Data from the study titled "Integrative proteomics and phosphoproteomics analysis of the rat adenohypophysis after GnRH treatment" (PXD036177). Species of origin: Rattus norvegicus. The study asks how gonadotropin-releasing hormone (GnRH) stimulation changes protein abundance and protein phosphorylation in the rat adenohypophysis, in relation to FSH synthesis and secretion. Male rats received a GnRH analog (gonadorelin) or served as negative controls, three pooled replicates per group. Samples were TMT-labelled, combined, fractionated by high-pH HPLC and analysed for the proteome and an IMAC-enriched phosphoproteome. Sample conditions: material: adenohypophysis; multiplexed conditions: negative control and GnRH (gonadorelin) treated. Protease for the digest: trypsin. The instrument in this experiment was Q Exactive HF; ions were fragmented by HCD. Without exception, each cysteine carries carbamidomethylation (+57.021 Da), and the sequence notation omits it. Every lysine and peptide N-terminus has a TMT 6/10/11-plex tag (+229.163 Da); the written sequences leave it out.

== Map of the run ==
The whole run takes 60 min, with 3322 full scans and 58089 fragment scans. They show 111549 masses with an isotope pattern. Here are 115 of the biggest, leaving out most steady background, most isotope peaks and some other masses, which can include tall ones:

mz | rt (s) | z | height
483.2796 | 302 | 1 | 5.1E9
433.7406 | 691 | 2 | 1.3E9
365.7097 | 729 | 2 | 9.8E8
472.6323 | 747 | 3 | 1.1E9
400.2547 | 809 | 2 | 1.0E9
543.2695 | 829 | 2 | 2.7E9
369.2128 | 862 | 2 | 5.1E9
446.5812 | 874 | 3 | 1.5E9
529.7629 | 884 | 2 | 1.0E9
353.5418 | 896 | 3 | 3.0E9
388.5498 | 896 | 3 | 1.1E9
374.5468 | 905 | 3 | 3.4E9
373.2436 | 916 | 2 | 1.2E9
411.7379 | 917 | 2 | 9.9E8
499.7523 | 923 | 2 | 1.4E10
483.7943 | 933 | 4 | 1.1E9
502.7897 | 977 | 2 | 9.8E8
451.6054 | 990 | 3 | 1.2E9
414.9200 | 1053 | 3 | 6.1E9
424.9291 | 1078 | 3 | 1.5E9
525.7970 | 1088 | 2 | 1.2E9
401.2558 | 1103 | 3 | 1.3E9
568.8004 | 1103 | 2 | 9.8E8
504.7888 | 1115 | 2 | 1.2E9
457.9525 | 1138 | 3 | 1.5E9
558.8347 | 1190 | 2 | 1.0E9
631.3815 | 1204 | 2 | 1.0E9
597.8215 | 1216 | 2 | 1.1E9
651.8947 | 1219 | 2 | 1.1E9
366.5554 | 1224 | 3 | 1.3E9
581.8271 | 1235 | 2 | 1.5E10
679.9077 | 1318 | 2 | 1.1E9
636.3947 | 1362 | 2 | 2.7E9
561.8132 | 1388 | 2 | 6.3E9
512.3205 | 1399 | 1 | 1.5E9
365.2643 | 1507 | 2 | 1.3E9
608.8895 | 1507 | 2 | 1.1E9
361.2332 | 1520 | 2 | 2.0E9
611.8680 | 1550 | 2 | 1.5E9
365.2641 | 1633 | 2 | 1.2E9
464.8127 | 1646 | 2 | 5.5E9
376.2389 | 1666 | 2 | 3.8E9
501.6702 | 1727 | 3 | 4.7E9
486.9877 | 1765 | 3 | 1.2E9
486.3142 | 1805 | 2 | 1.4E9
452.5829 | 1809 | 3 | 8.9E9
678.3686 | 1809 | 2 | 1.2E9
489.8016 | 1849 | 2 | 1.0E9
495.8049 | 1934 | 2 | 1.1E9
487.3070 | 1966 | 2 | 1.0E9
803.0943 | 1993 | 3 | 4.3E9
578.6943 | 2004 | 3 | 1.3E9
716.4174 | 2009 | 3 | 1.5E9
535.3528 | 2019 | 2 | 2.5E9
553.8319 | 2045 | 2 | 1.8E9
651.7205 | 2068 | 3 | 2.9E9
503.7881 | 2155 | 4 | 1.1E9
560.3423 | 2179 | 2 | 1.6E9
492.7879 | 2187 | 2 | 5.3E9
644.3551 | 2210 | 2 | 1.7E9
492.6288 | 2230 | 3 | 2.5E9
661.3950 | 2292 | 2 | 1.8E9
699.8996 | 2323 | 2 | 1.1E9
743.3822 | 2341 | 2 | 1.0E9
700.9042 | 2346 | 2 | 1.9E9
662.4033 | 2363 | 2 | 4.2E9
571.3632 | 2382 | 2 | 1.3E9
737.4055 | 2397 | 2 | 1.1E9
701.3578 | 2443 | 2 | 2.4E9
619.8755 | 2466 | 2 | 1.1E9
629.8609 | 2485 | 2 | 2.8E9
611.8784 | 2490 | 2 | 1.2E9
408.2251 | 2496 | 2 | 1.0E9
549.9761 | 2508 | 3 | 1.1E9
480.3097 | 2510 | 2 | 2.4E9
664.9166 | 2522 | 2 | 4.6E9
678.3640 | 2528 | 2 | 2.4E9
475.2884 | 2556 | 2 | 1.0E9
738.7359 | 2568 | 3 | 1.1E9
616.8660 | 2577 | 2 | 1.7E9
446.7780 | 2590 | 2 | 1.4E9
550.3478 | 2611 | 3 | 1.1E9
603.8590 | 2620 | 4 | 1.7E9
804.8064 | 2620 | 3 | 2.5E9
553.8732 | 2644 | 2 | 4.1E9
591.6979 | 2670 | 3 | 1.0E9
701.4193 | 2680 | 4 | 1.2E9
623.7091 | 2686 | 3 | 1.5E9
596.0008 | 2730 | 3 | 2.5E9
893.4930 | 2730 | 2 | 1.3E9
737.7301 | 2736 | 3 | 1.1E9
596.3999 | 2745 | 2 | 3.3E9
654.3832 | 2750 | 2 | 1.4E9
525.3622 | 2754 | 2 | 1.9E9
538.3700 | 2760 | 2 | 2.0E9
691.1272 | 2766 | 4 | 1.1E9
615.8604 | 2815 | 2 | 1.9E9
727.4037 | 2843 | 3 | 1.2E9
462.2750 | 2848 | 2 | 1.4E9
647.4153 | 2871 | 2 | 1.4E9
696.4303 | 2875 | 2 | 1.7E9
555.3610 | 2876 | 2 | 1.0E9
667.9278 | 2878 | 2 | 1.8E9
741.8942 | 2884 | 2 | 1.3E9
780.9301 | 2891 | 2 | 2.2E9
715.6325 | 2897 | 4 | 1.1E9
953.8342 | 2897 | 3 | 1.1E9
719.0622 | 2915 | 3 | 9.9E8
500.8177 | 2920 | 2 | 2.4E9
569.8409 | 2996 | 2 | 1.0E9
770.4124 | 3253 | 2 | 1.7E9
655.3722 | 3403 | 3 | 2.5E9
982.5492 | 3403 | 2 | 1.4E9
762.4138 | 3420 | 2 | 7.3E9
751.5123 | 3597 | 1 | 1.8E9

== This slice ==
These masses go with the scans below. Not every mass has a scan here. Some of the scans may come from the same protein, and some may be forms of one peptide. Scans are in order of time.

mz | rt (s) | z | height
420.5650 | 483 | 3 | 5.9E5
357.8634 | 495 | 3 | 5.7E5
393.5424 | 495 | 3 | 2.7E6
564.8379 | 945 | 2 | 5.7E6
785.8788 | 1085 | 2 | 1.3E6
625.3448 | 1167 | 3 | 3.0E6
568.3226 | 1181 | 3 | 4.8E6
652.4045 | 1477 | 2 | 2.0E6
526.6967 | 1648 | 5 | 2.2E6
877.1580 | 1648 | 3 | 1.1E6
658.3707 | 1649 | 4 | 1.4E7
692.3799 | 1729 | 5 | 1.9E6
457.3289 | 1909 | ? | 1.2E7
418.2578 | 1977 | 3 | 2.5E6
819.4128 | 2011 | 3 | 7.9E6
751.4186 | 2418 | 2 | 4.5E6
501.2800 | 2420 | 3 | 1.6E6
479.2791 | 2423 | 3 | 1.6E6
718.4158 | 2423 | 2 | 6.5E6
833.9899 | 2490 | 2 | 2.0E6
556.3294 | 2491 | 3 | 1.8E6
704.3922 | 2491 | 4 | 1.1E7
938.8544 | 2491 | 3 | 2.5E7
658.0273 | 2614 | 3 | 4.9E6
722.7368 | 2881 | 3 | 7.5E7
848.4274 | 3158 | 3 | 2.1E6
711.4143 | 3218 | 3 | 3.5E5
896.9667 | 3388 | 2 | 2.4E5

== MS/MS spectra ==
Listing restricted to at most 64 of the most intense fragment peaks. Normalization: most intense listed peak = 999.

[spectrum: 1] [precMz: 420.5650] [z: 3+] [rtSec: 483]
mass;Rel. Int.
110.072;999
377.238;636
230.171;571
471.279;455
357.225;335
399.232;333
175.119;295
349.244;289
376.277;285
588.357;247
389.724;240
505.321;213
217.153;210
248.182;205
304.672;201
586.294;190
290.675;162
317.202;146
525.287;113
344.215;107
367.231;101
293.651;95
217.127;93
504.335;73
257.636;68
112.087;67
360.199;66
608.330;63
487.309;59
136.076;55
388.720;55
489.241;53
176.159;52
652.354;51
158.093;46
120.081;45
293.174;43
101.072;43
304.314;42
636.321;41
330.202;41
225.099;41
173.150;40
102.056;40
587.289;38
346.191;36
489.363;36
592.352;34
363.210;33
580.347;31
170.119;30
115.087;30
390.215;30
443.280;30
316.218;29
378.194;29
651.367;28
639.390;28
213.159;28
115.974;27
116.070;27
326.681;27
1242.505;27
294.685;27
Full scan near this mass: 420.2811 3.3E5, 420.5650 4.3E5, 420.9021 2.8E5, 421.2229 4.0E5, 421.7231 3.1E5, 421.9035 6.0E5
Call: SPGHM(ox)EK (98%)
Explained peaks:
y1+: 376.277
y2+: 505.321
y3+: 652.354
y3++: 326.681
b1+: 317.202
b3+: 471.279
b4+: 608.330
b4++: 304.672
b5++: 378.194
y2-H2O+: 487.309
y3-CH4SO+: 588.357
y3-CH4SO++: 294.685
a3+: 443.280
p-CH4SO+++: 399.232
immonium E: 102.056
immonium H: 110.072
cleaved tag: 230.171

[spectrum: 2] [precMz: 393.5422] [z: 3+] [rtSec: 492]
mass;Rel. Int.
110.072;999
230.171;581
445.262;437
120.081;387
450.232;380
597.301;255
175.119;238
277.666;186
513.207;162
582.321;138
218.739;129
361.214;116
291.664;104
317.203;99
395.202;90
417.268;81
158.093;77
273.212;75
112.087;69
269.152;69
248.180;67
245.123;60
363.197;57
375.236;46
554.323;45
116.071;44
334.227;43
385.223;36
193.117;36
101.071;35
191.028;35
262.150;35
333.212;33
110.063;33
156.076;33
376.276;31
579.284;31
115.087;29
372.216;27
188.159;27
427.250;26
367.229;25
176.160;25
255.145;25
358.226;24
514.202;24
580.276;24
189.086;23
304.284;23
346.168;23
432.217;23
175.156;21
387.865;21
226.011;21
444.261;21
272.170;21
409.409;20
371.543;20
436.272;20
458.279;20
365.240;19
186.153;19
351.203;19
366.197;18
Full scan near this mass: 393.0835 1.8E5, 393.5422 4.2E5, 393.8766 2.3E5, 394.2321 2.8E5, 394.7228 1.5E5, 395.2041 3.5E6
Call: SQHFSTSR (95%)
Explained peaks:
y1+: 175.119
y2+: 262.150
y3+: 363.197
y4+: 450.232
y5+: 597.301
b1+: 317.203
b2+: 445.262
b3+: 582.321
b3++: 291.664
y1-NH3+: 158.093
y2-NH3+: 245.123
y4-H2O+: 432.217
y5-H2O+: 579.284
y5-NH3+: 580.276
b2-H2O+: 427.250
a2+: 417.268
a3+: 554.323
p-NH3+++: 387.865
int(ST): 189.086
immonium Q: 101.071
immonium H: 110.072
immonium R-NH3: 112.087
immonium F: 120.081
cleaved tag: 230.171

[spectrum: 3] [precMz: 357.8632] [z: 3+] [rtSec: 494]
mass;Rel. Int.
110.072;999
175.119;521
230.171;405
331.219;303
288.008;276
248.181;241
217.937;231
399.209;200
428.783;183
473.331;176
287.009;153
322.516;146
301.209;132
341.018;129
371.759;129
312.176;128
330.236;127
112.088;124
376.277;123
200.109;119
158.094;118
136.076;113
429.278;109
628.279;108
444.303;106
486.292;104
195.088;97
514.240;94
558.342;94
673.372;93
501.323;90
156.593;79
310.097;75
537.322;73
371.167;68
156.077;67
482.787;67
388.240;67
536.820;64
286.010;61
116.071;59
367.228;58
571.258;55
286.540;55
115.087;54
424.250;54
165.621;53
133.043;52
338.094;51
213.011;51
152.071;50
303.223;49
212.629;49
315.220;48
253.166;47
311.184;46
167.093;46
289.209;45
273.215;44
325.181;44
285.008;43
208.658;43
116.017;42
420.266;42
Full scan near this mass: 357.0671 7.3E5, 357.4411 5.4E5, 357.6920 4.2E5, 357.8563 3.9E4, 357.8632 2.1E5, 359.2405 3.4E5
Call: TLGGDSHR (99%)
Explained peaks:
y1+: 175.119
y2+: 312.176
y2++: 156.593
y3+: 399.209
y3++: 200.109
y4+: 514.240
y5+: 571.258
y6+: 628.279
b1+: 331.219
b2+: 444.303
b3+: 501.323
b4+: 558.342
b5+: 673.372
y1-NH3+: 158.094
a1+: 303.223
a3+: 473.331
immonium H: 110.072
immonium R-NH3: 112.088
cleaved tag: 230.171

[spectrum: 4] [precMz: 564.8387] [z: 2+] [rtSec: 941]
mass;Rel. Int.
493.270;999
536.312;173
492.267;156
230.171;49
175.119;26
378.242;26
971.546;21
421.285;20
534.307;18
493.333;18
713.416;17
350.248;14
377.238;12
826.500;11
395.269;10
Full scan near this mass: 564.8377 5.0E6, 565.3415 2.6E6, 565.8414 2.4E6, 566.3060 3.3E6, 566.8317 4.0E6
Call: AVNQAIQR (90%)
Explained peaks:
y1+: 175.119
b5+: 713.416
b6+: 826.500
cleaved tag: 230.171

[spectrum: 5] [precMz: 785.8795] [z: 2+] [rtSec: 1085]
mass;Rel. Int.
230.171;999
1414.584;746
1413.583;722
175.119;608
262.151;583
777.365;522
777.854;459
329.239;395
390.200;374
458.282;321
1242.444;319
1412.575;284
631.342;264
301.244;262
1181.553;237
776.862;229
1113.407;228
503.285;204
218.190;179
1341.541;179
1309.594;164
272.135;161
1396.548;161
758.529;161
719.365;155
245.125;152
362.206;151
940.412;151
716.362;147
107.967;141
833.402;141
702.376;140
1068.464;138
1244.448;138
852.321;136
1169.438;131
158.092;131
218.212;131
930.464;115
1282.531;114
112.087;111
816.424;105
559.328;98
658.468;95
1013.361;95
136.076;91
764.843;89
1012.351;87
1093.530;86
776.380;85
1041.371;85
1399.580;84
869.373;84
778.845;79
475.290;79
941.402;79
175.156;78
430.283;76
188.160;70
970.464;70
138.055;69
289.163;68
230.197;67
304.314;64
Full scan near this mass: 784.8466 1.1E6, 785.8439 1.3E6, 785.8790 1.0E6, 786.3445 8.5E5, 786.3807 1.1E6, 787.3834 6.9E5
Call: CLQANNYSESR (99%)
Explained peaks:
y1+: 175.119
y2+: 262.151
y7+: 869.373
y8+: 940.412
y9+: 1068.464
y10+: 1181.553
b1+: 390.200
b2+: 503.285
b3+: 631.342
b4+: 702.376
b5+: 816.424
b6+: 930.464
b7+: 1093.530
b9+: 1309.594
y1-NH3+: 158.092
y2-NH3+: 245.125
a1+: 362.206
a2+: 475.290
p-NH3++: 777.365
immonium R-NH3: 112.087
immonium Y: 136.076
cleaved tag: 230.171

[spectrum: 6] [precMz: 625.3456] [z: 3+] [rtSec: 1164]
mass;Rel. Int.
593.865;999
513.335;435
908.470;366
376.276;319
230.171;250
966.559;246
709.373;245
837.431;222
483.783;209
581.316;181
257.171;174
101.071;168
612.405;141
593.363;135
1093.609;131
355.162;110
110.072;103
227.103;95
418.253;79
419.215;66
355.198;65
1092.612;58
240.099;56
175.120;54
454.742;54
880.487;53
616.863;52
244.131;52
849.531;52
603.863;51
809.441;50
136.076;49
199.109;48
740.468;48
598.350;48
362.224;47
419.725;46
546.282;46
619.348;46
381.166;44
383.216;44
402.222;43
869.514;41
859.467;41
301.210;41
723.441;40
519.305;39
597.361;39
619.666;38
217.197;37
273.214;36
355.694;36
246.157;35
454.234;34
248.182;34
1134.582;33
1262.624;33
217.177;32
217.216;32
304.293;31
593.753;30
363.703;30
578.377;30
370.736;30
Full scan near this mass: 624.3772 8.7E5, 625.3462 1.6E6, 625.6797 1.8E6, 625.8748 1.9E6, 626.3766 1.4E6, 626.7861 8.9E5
Call: TSYQQAPEQVHK (99%)
Explained peaks:
y1+: 376.276
y2+: 513.335
y2++: 257.171
y3+: 612.405
y4+: 740.468
y4++: 370.736
y5+: 869.514
y6+: 966.559
y6++: 483.783
y7++: 519.305
b2+: 418.253
b3+: 581.316
b4+: 709.373
b5+: 837.431
b6+: 908.470
b9+: 1262.624
y4-NH3+: 723.441
y4-NH3++: 362.224
a5+: 809.441
p-H2O+++: 619.348
p-NH3+++: 619.666
int(PE-CO): 199.109
int(PE): 227.103
int(PEQ): 355.162
int(PEQV): 454.234
immonium Q: 101.071
immonium H: 110.072
immonium Y: 136.076
cleaved tag: 230.171

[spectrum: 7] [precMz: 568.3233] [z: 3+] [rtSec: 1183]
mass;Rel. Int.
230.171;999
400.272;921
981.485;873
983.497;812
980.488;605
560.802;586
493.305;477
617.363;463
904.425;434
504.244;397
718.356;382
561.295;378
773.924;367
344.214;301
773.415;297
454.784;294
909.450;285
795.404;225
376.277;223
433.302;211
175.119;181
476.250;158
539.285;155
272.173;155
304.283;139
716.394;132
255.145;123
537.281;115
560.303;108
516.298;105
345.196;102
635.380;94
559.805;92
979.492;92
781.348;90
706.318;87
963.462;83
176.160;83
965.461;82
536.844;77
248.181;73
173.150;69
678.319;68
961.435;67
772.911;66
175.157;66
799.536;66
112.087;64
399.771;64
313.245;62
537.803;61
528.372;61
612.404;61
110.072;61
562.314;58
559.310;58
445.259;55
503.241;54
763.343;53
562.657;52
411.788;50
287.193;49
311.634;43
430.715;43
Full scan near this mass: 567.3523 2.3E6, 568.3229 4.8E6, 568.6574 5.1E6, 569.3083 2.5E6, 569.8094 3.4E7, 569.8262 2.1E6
Call: GTGASDADGLKPR (98%)
Explained peaks:
y1+: 175.119
y2+: 272.173
y5+: 799.536
y5++: 400.272
y7++: 493.305
b1+: 287.193
b3+: 445.259
b4+: 516.298
b6+: 718.356
b8+: 904.425
b9+: 961.435
b11++: 716.394
y2-NH3+: 255.145
y3-NH3+: 612.404
p-H2O+++: 562.314
int(GLK): 528.372
immonium R-NH3: 112.087
cleaved tag: 230.171

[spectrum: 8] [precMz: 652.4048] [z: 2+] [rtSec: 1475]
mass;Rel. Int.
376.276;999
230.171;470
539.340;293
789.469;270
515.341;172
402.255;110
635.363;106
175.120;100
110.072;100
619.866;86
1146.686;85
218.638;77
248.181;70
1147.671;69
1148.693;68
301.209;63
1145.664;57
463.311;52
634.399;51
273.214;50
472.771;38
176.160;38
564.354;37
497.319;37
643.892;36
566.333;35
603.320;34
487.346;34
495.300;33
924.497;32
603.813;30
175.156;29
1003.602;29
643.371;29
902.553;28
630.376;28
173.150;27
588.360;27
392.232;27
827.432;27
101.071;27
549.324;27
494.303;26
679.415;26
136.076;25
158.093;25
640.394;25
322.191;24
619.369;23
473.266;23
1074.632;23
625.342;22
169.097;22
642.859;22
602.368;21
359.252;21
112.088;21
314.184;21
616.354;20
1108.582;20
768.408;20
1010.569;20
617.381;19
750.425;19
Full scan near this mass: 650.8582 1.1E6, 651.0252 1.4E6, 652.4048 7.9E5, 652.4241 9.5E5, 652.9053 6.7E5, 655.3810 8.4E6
Call: ATLPQTSK (95%)
Explained peaks:
y1+: 376.276
y2+: 463.311
y3+: 564.354
y5+: 789.469
y6+: 902.553
y7+: 1003.602
b1+: 301.209
b2+: 402.255
b3+: 515.341
y1-NH3+: 359.252
a1+: 273.214
a3+: 487.346
p-NH3++: 643.892
immonium Q: 101.071
cleaved tag: 230.171

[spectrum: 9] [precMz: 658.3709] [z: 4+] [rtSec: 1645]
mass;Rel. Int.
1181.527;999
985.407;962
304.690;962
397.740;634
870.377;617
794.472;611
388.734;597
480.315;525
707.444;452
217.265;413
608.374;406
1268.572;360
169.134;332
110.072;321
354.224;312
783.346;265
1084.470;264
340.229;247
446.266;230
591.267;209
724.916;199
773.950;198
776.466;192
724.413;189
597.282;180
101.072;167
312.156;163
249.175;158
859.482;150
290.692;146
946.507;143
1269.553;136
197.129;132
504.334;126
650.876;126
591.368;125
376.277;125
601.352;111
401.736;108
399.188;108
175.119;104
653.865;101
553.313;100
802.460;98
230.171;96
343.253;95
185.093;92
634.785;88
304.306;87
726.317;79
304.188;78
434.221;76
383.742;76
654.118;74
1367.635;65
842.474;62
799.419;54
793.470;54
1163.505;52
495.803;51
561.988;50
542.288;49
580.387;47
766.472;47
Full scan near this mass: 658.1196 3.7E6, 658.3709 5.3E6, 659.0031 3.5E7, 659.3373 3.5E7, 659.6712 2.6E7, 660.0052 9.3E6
Call: VKEEQEVFVHSGPNSQK at M+1 (90%)
Explained peaks:
y1+: 376.277
y2+: 504.334
y3+: 591.368
y5+: 802.460
y5++: 401.736
y6+: 859.482
y7+: 946.507
y8++: 542.288
b6++: 601.352
b7++: 650.876
b8++: 724.413
b9++: 773.950
b10++: 842.474
b10+++: 561.988
p-NH3++++: 653.865
immonium Q: 101.072
immonium H: 110.072
cleaved tag: 230.171
p-NH3++++ isotope: 654.118
b8++ isotope: 724.916

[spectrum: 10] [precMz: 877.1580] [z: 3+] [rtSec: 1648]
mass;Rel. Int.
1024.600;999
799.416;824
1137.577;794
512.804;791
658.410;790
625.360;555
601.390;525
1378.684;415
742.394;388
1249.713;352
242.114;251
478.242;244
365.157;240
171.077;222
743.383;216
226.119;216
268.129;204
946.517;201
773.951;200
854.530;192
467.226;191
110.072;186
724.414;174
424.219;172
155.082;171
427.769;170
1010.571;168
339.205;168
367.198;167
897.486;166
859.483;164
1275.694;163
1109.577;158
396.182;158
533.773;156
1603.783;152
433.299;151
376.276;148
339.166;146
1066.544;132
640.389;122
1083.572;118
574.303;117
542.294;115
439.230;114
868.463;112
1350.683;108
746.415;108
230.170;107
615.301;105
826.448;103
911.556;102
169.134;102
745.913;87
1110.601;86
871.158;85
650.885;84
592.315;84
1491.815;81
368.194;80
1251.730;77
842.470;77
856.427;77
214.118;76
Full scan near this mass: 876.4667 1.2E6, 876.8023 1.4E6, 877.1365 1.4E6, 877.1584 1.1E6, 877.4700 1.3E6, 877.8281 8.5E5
Call: VKEEQEVFVHSGPNSQK (90%)
Explained peaks:
y1+: 376.276
y6+: 859.483
y7+: 946.517
y8+: 1083.572
y8++: 542.294
b7++: 650.885
b8++: 724.414
b9++: 773.951
b10++: 842.470
y8-NH3+: 1066.544
y8-NH3++: 533.773
p-H2O+++: 871.158
immonium H: 110.072
cleaved tag: 230.170

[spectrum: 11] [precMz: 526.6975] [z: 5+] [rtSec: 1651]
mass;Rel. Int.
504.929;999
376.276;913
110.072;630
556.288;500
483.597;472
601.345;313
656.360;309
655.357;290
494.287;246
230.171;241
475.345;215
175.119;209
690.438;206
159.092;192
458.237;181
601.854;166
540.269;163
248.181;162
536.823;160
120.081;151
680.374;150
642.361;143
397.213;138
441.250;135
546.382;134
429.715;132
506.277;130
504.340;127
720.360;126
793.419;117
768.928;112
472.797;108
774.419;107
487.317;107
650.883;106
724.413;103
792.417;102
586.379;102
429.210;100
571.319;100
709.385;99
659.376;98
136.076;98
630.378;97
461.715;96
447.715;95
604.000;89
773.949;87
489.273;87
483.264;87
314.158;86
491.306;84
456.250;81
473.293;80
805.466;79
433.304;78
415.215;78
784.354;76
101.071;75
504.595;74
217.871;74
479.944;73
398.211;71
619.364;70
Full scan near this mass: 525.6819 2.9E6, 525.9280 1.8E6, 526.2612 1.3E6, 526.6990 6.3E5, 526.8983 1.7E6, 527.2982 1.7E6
Same neutral mass as scan 10, at another charge and at about the same time. The peaks in common include scan 10's b7++, b8++, b9++ and y1+.
Call: VKEEQEVFVHSGPNSQK (99%)
Explained peaks:
y1+: 376.276
y2+: 504.340
b4++: 472.797
b5++: 536.823
b6++: 601.345
b7++: 650.883
b8++: 724.413
b9++: 773.949
b13+++: 642.361
b14+++: 680.374
b15+++: 709.385
y2-NH3+: 487.317
y10-H2O++: 656.360
immonium Q: 101.071
immonium H: 110.072
immonium F: 120.081
cleaved tag: 230.171

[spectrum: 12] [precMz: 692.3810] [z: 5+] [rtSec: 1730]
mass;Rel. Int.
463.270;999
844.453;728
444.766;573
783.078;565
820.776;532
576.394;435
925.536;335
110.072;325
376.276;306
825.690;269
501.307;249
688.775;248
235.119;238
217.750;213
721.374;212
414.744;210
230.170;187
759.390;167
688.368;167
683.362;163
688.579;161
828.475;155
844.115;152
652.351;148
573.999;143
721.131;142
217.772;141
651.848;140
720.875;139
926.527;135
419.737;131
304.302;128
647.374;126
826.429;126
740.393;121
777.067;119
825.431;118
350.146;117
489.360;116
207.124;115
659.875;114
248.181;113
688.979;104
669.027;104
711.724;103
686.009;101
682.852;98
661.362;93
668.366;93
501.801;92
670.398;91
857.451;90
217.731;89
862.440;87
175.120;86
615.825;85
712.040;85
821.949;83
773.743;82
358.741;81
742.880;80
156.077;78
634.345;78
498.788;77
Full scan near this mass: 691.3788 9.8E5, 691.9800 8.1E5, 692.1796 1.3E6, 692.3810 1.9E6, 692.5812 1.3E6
Call: KEGDLPCGSDKEQSQLAPHDSLK at M+2 (98%)
Explained peaks:
y1+: 376.276
y2+: 489.360
y3+: 576.394
y5+: 828.475
y5++: 414.744
y6+: 925.536
y6++: 463.270
y7++: 498.788
b2++: 358.741
b4++: 444.766
b5++: 501.307
b10++: 759.390
b14+++: 740.393
b15+++: 783.078
b16+++: 820.776
b17+++: 844.453
p-NH3^5: 688.579
int(PH-CO): 207.124
int(PH): 235.119
int(PHD): 350.146
immonium H: 110.072
cleaved tag: 230.170
p-NH3^5 isotope: 688.775
p-NH3^5 2nd isotope: 688.979

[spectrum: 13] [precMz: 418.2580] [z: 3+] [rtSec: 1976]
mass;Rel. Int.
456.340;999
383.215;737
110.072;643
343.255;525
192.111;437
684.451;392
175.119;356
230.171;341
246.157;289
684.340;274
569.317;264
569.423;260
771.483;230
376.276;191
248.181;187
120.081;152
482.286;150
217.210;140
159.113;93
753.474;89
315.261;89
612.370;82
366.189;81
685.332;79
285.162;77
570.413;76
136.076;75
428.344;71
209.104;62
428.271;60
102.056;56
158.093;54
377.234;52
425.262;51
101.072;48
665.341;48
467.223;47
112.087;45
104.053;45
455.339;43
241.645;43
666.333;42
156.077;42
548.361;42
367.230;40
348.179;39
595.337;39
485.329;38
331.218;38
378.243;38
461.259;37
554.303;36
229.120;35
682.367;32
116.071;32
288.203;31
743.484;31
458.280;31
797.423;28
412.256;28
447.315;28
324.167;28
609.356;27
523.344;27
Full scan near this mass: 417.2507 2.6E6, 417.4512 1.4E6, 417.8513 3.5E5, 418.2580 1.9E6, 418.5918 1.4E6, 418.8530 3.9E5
Call: LLIDSVHAR (99%)
Explained peaks:
y1+: 175.119
y2+: 246.157
y3+: 383.215
y3++: 192.111
y4+: 482.286
y4++: 241.645
y5+: 569.317
y5++: 285.162
y6+: 684.340
y7+: 797.423
b1+: 343.255
b2+: 456.340
b3+: 569.423
b4+: 684.451
b5+: 771.483
y1-NH3+: 158.093
y3-NH3+: 366.189
y6-H2O+: 666.333
b5-H2O+: 753.474
a1+: 315.261
a2+: 428.344
a5+: 743.484
p-H2O+++: 412.256
int(HA): 209.104
int(ID): 229.120
int(SVH): 324.167
immonium H: 110.072
immonium R-NH3: 112.087
cleaved tag: 230.171

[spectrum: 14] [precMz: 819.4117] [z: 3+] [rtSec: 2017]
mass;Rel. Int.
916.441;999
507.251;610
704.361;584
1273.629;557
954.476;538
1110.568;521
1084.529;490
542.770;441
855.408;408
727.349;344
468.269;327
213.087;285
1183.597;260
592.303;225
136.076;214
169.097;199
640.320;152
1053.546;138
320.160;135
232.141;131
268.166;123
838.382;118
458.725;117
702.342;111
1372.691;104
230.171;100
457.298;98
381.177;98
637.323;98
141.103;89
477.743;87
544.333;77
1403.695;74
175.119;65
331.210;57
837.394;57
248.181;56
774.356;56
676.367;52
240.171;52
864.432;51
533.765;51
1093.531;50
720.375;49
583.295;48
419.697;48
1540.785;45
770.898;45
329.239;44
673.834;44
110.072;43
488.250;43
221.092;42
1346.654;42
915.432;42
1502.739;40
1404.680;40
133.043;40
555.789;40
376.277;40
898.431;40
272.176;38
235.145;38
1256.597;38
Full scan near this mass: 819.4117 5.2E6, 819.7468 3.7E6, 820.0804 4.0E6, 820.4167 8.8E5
Call: VQSCPDPAVYGVVQSGDHVGR (99%)
Explained peaks:
y1+: 175.119
y2+: 232.141
y3+: 331.210
y4+: 468.269
y5+: 583.295
y6+: 640.320
y7+: 727.349
y8+: 855.408
y9+: 954.476
y9++: 477.743
y10+: 1053.546
y11+: 1110.568
y11++: 555.789
y12+: 1273.629
y12++: 637.323
y13+: 1372.691
y15+: 1540.785
y15++: 770.898
b1+: 329.239
b2+: 457.298
b3+: 544.333
b4+: 704.361
b6+: 916.441
b8+: 1084.529
b9+: 1183.597
b10+: 1346.654
b11+: 1403.695
y8-H2O+: 837.394
y8-NH3+: 838.382
y8-NH3++: 419.697
y11-NH3+: 1093.531
y12-NH3+: 1256.597
b6-H2O+: 898.431
a4+: 676.367
int(PA-CO): 141.103
int(PA): 169.097
int(PD): 213.087
int(YG): 221.092
int(PAV): 268.166
int(VYG): 320.160
int(PDPA): 381.177
int(PAVYG): 488.250
immonium H: 110.072
immonium C(cam): 133.043
immonium Y: 136.076
cleaved tag: 230.171

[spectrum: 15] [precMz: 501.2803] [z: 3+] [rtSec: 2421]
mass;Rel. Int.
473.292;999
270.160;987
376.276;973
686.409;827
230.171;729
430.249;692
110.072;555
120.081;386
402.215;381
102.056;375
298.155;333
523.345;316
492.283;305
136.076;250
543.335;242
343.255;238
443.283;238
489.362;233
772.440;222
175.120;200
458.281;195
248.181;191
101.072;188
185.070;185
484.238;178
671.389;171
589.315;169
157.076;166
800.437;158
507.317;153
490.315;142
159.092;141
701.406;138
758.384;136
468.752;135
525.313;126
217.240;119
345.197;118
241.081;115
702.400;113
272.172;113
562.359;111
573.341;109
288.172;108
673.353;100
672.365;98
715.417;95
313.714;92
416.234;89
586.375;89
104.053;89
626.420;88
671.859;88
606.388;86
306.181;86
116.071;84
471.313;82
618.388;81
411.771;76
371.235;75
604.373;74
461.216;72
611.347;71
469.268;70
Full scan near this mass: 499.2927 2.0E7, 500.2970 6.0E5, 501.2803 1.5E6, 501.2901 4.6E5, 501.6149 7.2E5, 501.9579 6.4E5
Call: AEIQELAM(ox)VPR (90%)
Explained peaks:
y1+: 175.120
y2+: 272.172
y5+: 589.315
y6+: 702.400
b2+: 430.249
b3+: 543.335
b4+: 671.389
b5+: 800.437
y5-CH4SO+: 525.313
a5+: 772.440
immonium Q: 101.072
immonium E: 102.056
immonium M: 104.053
cleaved tag: 230.171

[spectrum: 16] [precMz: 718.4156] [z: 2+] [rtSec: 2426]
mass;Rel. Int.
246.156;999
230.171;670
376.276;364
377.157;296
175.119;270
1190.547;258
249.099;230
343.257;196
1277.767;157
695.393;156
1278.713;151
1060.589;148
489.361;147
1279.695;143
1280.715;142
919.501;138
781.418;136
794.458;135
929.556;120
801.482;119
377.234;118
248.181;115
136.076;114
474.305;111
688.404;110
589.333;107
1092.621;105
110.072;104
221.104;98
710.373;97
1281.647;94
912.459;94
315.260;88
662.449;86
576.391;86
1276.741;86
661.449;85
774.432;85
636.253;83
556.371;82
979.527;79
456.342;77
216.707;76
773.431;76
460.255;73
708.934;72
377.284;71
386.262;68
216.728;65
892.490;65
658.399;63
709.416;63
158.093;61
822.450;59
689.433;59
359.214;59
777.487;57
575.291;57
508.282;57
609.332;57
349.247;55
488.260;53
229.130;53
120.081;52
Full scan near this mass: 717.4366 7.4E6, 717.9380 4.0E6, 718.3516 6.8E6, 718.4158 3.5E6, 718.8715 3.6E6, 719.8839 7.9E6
Call: EESWVSIK (90%)
Explained peaks:
y1+: 376.276
y2+: 489.361
y3+: 576.391
b1+: 359.214
b2+: 488.260
b3+: 575.291
y7-NH3+: 1060.589
a2+: 460.255
p-H2O++: 709.416
cleaved tag: 230.171

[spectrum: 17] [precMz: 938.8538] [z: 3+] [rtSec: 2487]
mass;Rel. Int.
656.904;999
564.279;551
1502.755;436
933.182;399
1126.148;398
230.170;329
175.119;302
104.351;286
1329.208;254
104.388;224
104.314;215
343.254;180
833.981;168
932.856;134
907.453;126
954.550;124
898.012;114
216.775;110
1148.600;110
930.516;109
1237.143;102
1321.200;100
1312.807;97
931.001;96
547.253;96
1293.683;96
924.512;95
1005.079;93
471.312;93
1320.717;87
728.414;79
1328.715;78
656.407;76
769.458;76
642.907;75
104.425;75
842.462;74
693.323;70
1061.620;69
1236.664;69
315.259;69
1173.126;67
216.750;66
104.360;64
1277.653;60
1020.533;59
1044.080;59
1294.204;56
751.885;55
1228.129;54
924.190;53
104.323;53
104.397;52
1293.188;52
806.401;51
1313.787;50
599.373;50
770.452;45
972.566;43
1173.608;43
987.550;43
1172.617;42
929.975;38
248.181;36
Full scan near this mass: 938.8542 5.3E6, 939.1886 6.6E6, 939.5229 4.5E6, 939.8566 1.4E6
Call: LQQENLKPQEQLTLEPYER (99%)
Explained peaks:
y1+: 175.119
y4+: 564.279
y5+: 693.323
y6+: 806.401
y7+: 907.453
y8+: 1020.533
y9+: 1148.600
y10+: 1277.653
y12+: 1502.755
y12++: 751.885
y13++: 930.516
y15++: 1044.080
y17++: 1172.617
y18++: 1236.664
b1+: 343.254
b2+: 471.312
b3+: 599.373
b4+: 728.414
b5+: 842.462
b7+: 1312.807
b7++: 656.904
b9++: 769.458
b10++: 833.981
b11++: 898.012
b12++: 954.550
b13++: 1005.079
b14++: 1061.620
b15++: 1126.148
b18++: 1320.717
y4-NH3+: 547.253
y18-NH3++: 1228.129
a1+: 315.259
p-H2O+++: 932.856
p-NH3+++: 933.182
cleaved tag: 230.170
y17++ isotope: 1173.126

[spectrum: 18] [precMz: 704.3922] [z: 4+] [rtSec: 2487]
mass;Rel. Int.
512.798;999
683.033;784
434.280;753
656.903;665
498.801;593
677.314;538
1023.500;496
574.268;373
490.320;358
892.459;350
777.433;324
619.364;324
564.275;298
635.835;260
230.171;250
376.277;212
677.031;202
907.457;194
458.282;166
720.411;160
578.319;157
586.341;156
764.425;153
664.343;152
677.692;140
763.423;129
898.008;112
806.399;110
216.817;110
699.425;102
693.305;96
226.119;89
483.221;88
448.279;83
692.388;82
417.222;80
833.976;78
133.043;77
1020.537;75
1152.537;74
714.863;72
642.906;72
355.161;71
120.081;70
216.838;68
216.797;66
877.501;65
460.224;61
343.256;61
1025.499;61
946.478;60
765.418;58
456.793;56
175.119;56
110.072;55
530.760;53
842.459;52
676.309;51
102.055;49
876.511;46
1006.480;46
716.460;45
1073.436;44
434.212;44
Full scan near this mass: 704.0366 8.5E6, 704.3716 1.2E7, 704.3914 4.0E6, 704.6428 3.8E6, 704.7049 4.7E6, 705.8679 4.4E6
Same neutral mass as scan 17, at another charge and at about the same time. The peaks in common include that scan's b7++, b10++, b11++, y1+, y4+, y6+, y7+ and y8+.
Call: LQQENLKPQEQLTLEPYER (90%)
Explained peaks:
y1+: 175.119
y4+: 564.275
y6+: 806.399
y7+: 907.457
y8+: 1020.537
b1+: 343.256
b5+: 842.459
b7++: 656.903
b10++: 833.976
b11++: 898.008
immonium E: 102.055
cleaved tag: 230.171

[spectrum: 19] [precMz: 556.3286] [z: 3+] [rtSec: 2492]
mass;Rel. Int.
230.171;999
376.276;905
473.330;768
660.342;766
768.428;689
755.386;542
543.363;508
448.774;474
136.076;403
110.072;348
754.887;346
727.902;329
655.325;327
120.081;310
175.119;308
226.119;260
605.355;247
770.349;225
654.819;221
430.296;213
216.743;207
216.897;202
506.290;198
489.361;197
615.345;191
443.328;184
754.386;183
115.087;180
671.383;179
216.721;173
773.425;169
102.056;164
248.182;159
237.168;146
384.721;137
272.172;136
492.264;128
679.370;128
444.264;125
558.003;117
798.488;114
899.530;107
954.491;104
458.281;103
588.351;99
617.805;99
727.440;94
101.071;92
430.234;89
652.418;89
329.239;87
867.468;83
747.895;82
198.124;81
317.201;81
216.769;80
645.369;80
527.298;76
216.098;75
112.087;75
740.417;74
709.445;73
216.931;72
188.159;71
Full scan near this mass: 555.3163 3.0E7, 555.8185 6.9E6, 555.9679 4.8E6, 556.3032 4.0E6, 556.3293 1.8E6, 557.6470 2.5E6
Call: SLIPSATPQLSPAR (99%)
Explained peaks:
y1+: 175.119
y4+: 430.234
y5++: 272.172
y6+: 671.383
y7+: 768.428
y7++: 384.721
b1+: 317.201
b3+: 543.363
b6+: 798.488
b7+: 899.530
b5-H2O+: 709.445
immonium Q: 101.071
immonium R-NH3: 112.087
cleaved tag: 230.171

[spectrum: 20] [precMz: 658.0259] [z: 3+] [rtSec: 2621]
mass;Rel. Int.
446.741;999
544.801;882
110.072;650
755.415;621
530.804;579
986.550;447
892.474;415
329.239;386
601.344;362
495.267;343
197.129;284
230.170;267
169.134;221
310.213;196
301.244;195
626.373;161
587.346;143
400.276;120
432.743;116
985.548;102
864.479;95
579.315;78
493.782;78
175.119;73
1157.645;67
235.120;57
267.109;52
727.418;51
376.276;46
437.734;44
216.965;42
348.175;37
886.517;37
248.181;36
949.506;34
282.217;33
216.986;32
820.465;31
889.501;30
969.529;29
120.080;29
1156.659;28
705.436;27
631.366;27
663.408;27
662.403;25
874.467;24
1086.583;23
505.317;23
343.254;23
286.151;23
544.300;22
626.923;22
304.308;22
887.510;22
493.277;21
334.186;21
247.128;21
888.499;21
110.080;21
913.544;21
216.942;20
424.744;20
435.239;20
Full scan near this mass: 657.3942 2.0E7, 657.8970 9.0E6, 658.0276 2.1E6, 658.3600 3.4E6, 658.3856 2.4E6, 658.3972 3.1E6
Call: FAMPPIHEDSLEK (45%)
Explained peaks:
y1+: 376.276
y2+: 505.317
y4+: 705.436
y5+: 820.465
y6+: 949.506
y7+: 1086.583
b3+: 579.315
b6+: 886.517
b5-H2O+: 755.415
immonium H: 110.072
immonium F: 120.080
cleaved tag: 230.170

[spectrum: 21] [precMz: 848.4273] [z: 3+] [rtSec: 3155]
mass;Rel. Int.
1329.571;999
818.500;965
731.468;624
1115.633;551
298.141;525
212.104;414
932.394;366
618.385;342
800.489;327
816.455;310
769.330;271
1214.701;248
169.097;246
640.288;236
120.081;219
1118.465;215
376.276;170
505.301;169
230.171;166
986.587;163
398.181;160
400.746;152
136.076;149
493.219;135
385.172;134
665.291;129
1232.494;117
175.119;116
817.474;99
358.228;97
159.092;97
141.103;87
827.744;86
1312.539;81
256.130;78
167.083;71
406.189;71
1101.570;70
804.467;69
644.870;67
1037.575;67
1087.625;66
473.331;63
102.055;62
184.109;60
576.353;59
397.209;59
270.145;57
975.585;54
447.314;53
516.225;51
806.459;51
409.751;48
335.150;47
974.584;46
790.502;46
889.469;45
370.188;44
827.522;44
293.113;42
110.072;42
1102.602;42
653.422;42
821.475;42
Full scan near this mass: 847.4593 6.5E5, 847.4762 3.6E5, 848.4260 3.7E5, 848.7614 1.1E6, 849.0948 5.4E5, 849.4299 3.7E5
Call: QFLLSPAEVPNWYEFSACR (99%)
Explained peaks:
y1+: 175.119
y2+: 335.150
y3+: 406.189
y4+: 493.219
y5+: 640.288
y6+: 769.330
y6++: 385.172
y7+: 932.394
y8+: 1118.465
y10+: 1329.571
y10++: 665.291
b1+: 358.228
b2+: 505.301
b3+: 618.385
b4+: 731.468
b5+: 818.500
b7+: 986.587
b8+: 1115.633
b9+: 1214.701
y10-NH3+: 1312.539
b5-H2O+: 800.489
a5+: 790.502
int(PA-CO): 141.103
int(PA): 169.097
int(PN-CO): 184.109
int(PN): 212.104
int(SPA): 256.130
int(YE): 293.113
int(PAE): 298.141
int(PAEV): 397.209
int(PNW): 398.181
immonium E: 102.055
immonium F: 120.081
immonium Y: 136.076
immonium W: 159.092
cleaved tag: 230.171

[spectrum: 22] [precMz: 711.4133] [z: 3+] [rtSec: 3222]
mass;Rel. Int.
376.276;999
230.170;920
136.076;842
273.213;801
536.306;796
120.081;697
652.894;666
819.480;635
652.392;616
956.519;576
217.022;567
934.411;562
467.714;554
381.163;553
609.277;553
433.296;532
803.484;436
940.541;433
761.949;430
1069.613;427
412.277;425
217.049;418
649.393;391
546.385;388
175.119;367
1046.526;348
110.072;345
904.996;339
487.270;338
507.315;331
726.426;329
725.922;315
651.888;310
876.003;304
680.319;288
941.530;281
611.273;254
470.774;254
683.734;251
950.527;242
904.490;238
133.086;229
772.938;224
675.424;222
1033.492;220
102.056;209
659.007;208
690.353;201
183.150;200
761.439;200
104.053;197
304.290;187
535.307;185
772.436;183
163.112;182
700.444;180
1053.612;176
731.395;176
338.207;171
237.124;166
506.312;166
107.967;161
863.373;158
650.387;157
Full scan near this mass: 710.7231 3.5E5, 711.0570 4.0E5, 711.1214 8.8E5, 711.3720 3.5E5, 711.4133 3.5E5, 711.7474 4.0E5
Call: VVVENGELIMGILCK (99%)
Explained peaks:
y1+: 376.276
y2+: 536.306
y3+: 649.393
y5+: 819.480
y6+: 950.527
b7+: 956.519
b8+: 1069.613
immonium E: 102.056
immonium M: 104.053
cleaved tag: 230.170

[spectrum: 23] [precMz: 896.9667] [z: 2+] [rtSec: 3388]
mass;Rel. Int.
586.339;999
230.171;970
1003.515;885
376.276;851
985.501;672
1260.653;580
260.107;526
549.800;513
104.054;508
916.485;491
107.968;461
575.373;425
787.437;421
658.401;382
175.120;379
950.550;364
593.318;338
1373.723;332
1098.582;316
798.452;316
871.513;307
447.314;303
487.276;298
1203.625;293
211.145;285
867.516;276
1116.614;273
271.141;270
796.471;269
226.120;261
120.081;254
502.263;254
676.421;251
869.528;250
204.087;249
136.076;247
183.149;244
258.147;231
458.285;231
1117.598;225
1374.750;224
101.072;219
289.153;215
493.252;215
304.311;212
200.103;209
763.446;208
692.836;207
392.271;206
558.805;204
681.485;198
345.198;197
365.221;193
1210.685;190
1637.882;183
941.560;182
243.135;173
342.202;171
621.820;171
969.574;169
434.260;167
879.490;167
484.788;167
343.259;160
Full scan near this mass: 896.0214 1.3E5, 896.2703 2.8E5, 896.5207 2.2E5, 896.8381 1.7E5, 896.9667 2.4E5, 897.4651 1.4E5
Call: LSEVEESISGLMQAA (99%)
Explained peaks:
y3+: 289.153
b1+: 343.259
b4+: 658.401
b5+: 787.437
b6+: 916.485
b7+: 1003.515
b8+: 1116.614
b9+: 1203.625
b10+: 1260.653
b11+: 1373.723
y3-H2O+: 271.141
b7-H2O+: 985.501
b8-H2O+: 1098.582
int(ISG): 258.147
immonium Q: 101.072
immonium M: 104.054
cleaved tag: 230.171

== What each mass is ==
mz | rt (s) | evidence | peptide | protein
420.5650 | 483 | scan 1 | SPGHM(ox)EK | Crybg1
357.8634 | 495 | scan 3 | TLGGDSHR | Akap12
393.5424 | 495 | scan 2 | SQHFSTSR | Bbs2
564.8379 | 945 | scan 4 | AVNQAIQR | Bbs2
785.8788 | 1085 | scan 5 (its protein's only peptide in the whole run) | CLQANNYSESR | Cmc4 (rests on one peptide)
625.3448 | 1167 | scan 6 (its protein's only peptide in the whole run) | TSYQQAPEQVHK | Chpt1 (rests on one peptide)
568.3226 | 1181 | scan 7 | GTGASDADGLKPR | Crybg1
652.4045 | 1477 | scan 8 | ATLPQTSK | Prr36
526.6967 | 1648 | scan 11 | VKEEQEVFVHSGPNSQK | Akap12
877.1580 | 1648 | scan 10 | VKEEQEVFVHSGPNSQK | Akap12
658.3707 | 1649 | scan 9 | VKEEQEVFVHSGPNSQK at M+1 | Akap12
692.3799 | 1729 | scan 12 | KEGDLPCGSDKEQSQLAPHDSLK at M+2 | Crybg1
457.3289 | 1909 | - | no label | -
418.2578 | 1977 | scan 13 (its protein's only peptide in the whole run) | LLIDSVHAR | Med14 (rests on one peptide)
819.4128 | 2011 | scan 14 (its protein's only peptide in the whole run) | VQSCPDPAVYGVVQSGDHVGR | Ube2o (rests on one peptide)
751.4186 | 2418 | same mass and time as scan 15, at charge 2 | AEIQELAM(ox)VPR | Polr2a
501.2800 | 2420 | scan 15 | AEIQELAM(ox)VPR | Polr2a
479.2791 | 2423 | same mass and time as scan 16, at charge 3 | EESWVSIK | Akap12
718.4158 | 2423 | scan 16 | EESWVSIK | Akap12
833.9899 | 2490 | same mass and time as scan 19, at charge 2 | SLIPSATPQLSPAR | Prr36
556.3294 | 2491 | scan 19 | SLIPSATPQLSPAR | Prr36
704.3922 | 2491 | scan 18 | LQQENLKPQEQLTLEPYER | a variant or close relative of Fbl
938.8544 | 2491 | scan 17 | LQQENLKPQEQLTLEPYER | a variant or close relative of Fbl
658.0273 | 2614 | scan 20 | FAMPPIHEDSLEK (only a guess) | Crybg1, if the peptide is right
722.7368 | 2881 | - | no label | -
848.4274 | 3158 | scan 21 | QFLLSPAEVPNWYEFSACR | Crybg1
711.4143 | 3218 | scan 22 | VVVENGELIMGILCK | Polr2a
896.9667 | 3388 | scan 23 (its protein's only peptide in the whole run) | LSEVEESISGLMQAA | COMM domain-containing protein 1 (A6JQ61) (rests on one peptide)

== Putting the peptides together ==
- Scans 1, 7, 12 and 21: 4 peptides of Crystallin beta-gamma domain containing 1 (Crybg1, D3ZD79). These scans cover residues 572-584, 1243-1265, 1281-1287 and 1916-1934 of its 2080 residues. Scan 20 may belong here too.
- Scans 2 and 4: 2 peptides of BBSome complex member BBS2 (Bbs2, Q99MH9). These scans cover residues 49-56 and 674-681 of its 721 residues.
- Scans 3, 9, 10, 11 and 16: 3 peptides of A-kinase anchor protein 12 (Akap12, Q5QD51). These scans cover residues 693-700, 784-791 and 1245-1261 of its 1687 residues.
- Scans 8 and 19: 2 peptides of Proline rich 36 (Prr36, D3ZUH5). These scans cover residues 68-75 and 254-267 of its 1079 residues.
- Scans 15 and 22: 2 peptides of DNA-directed RNA polymerase subunit (Polr2a, D4A5A6). These scans cover residues 513-523 and 628-642 of its 1970 residues.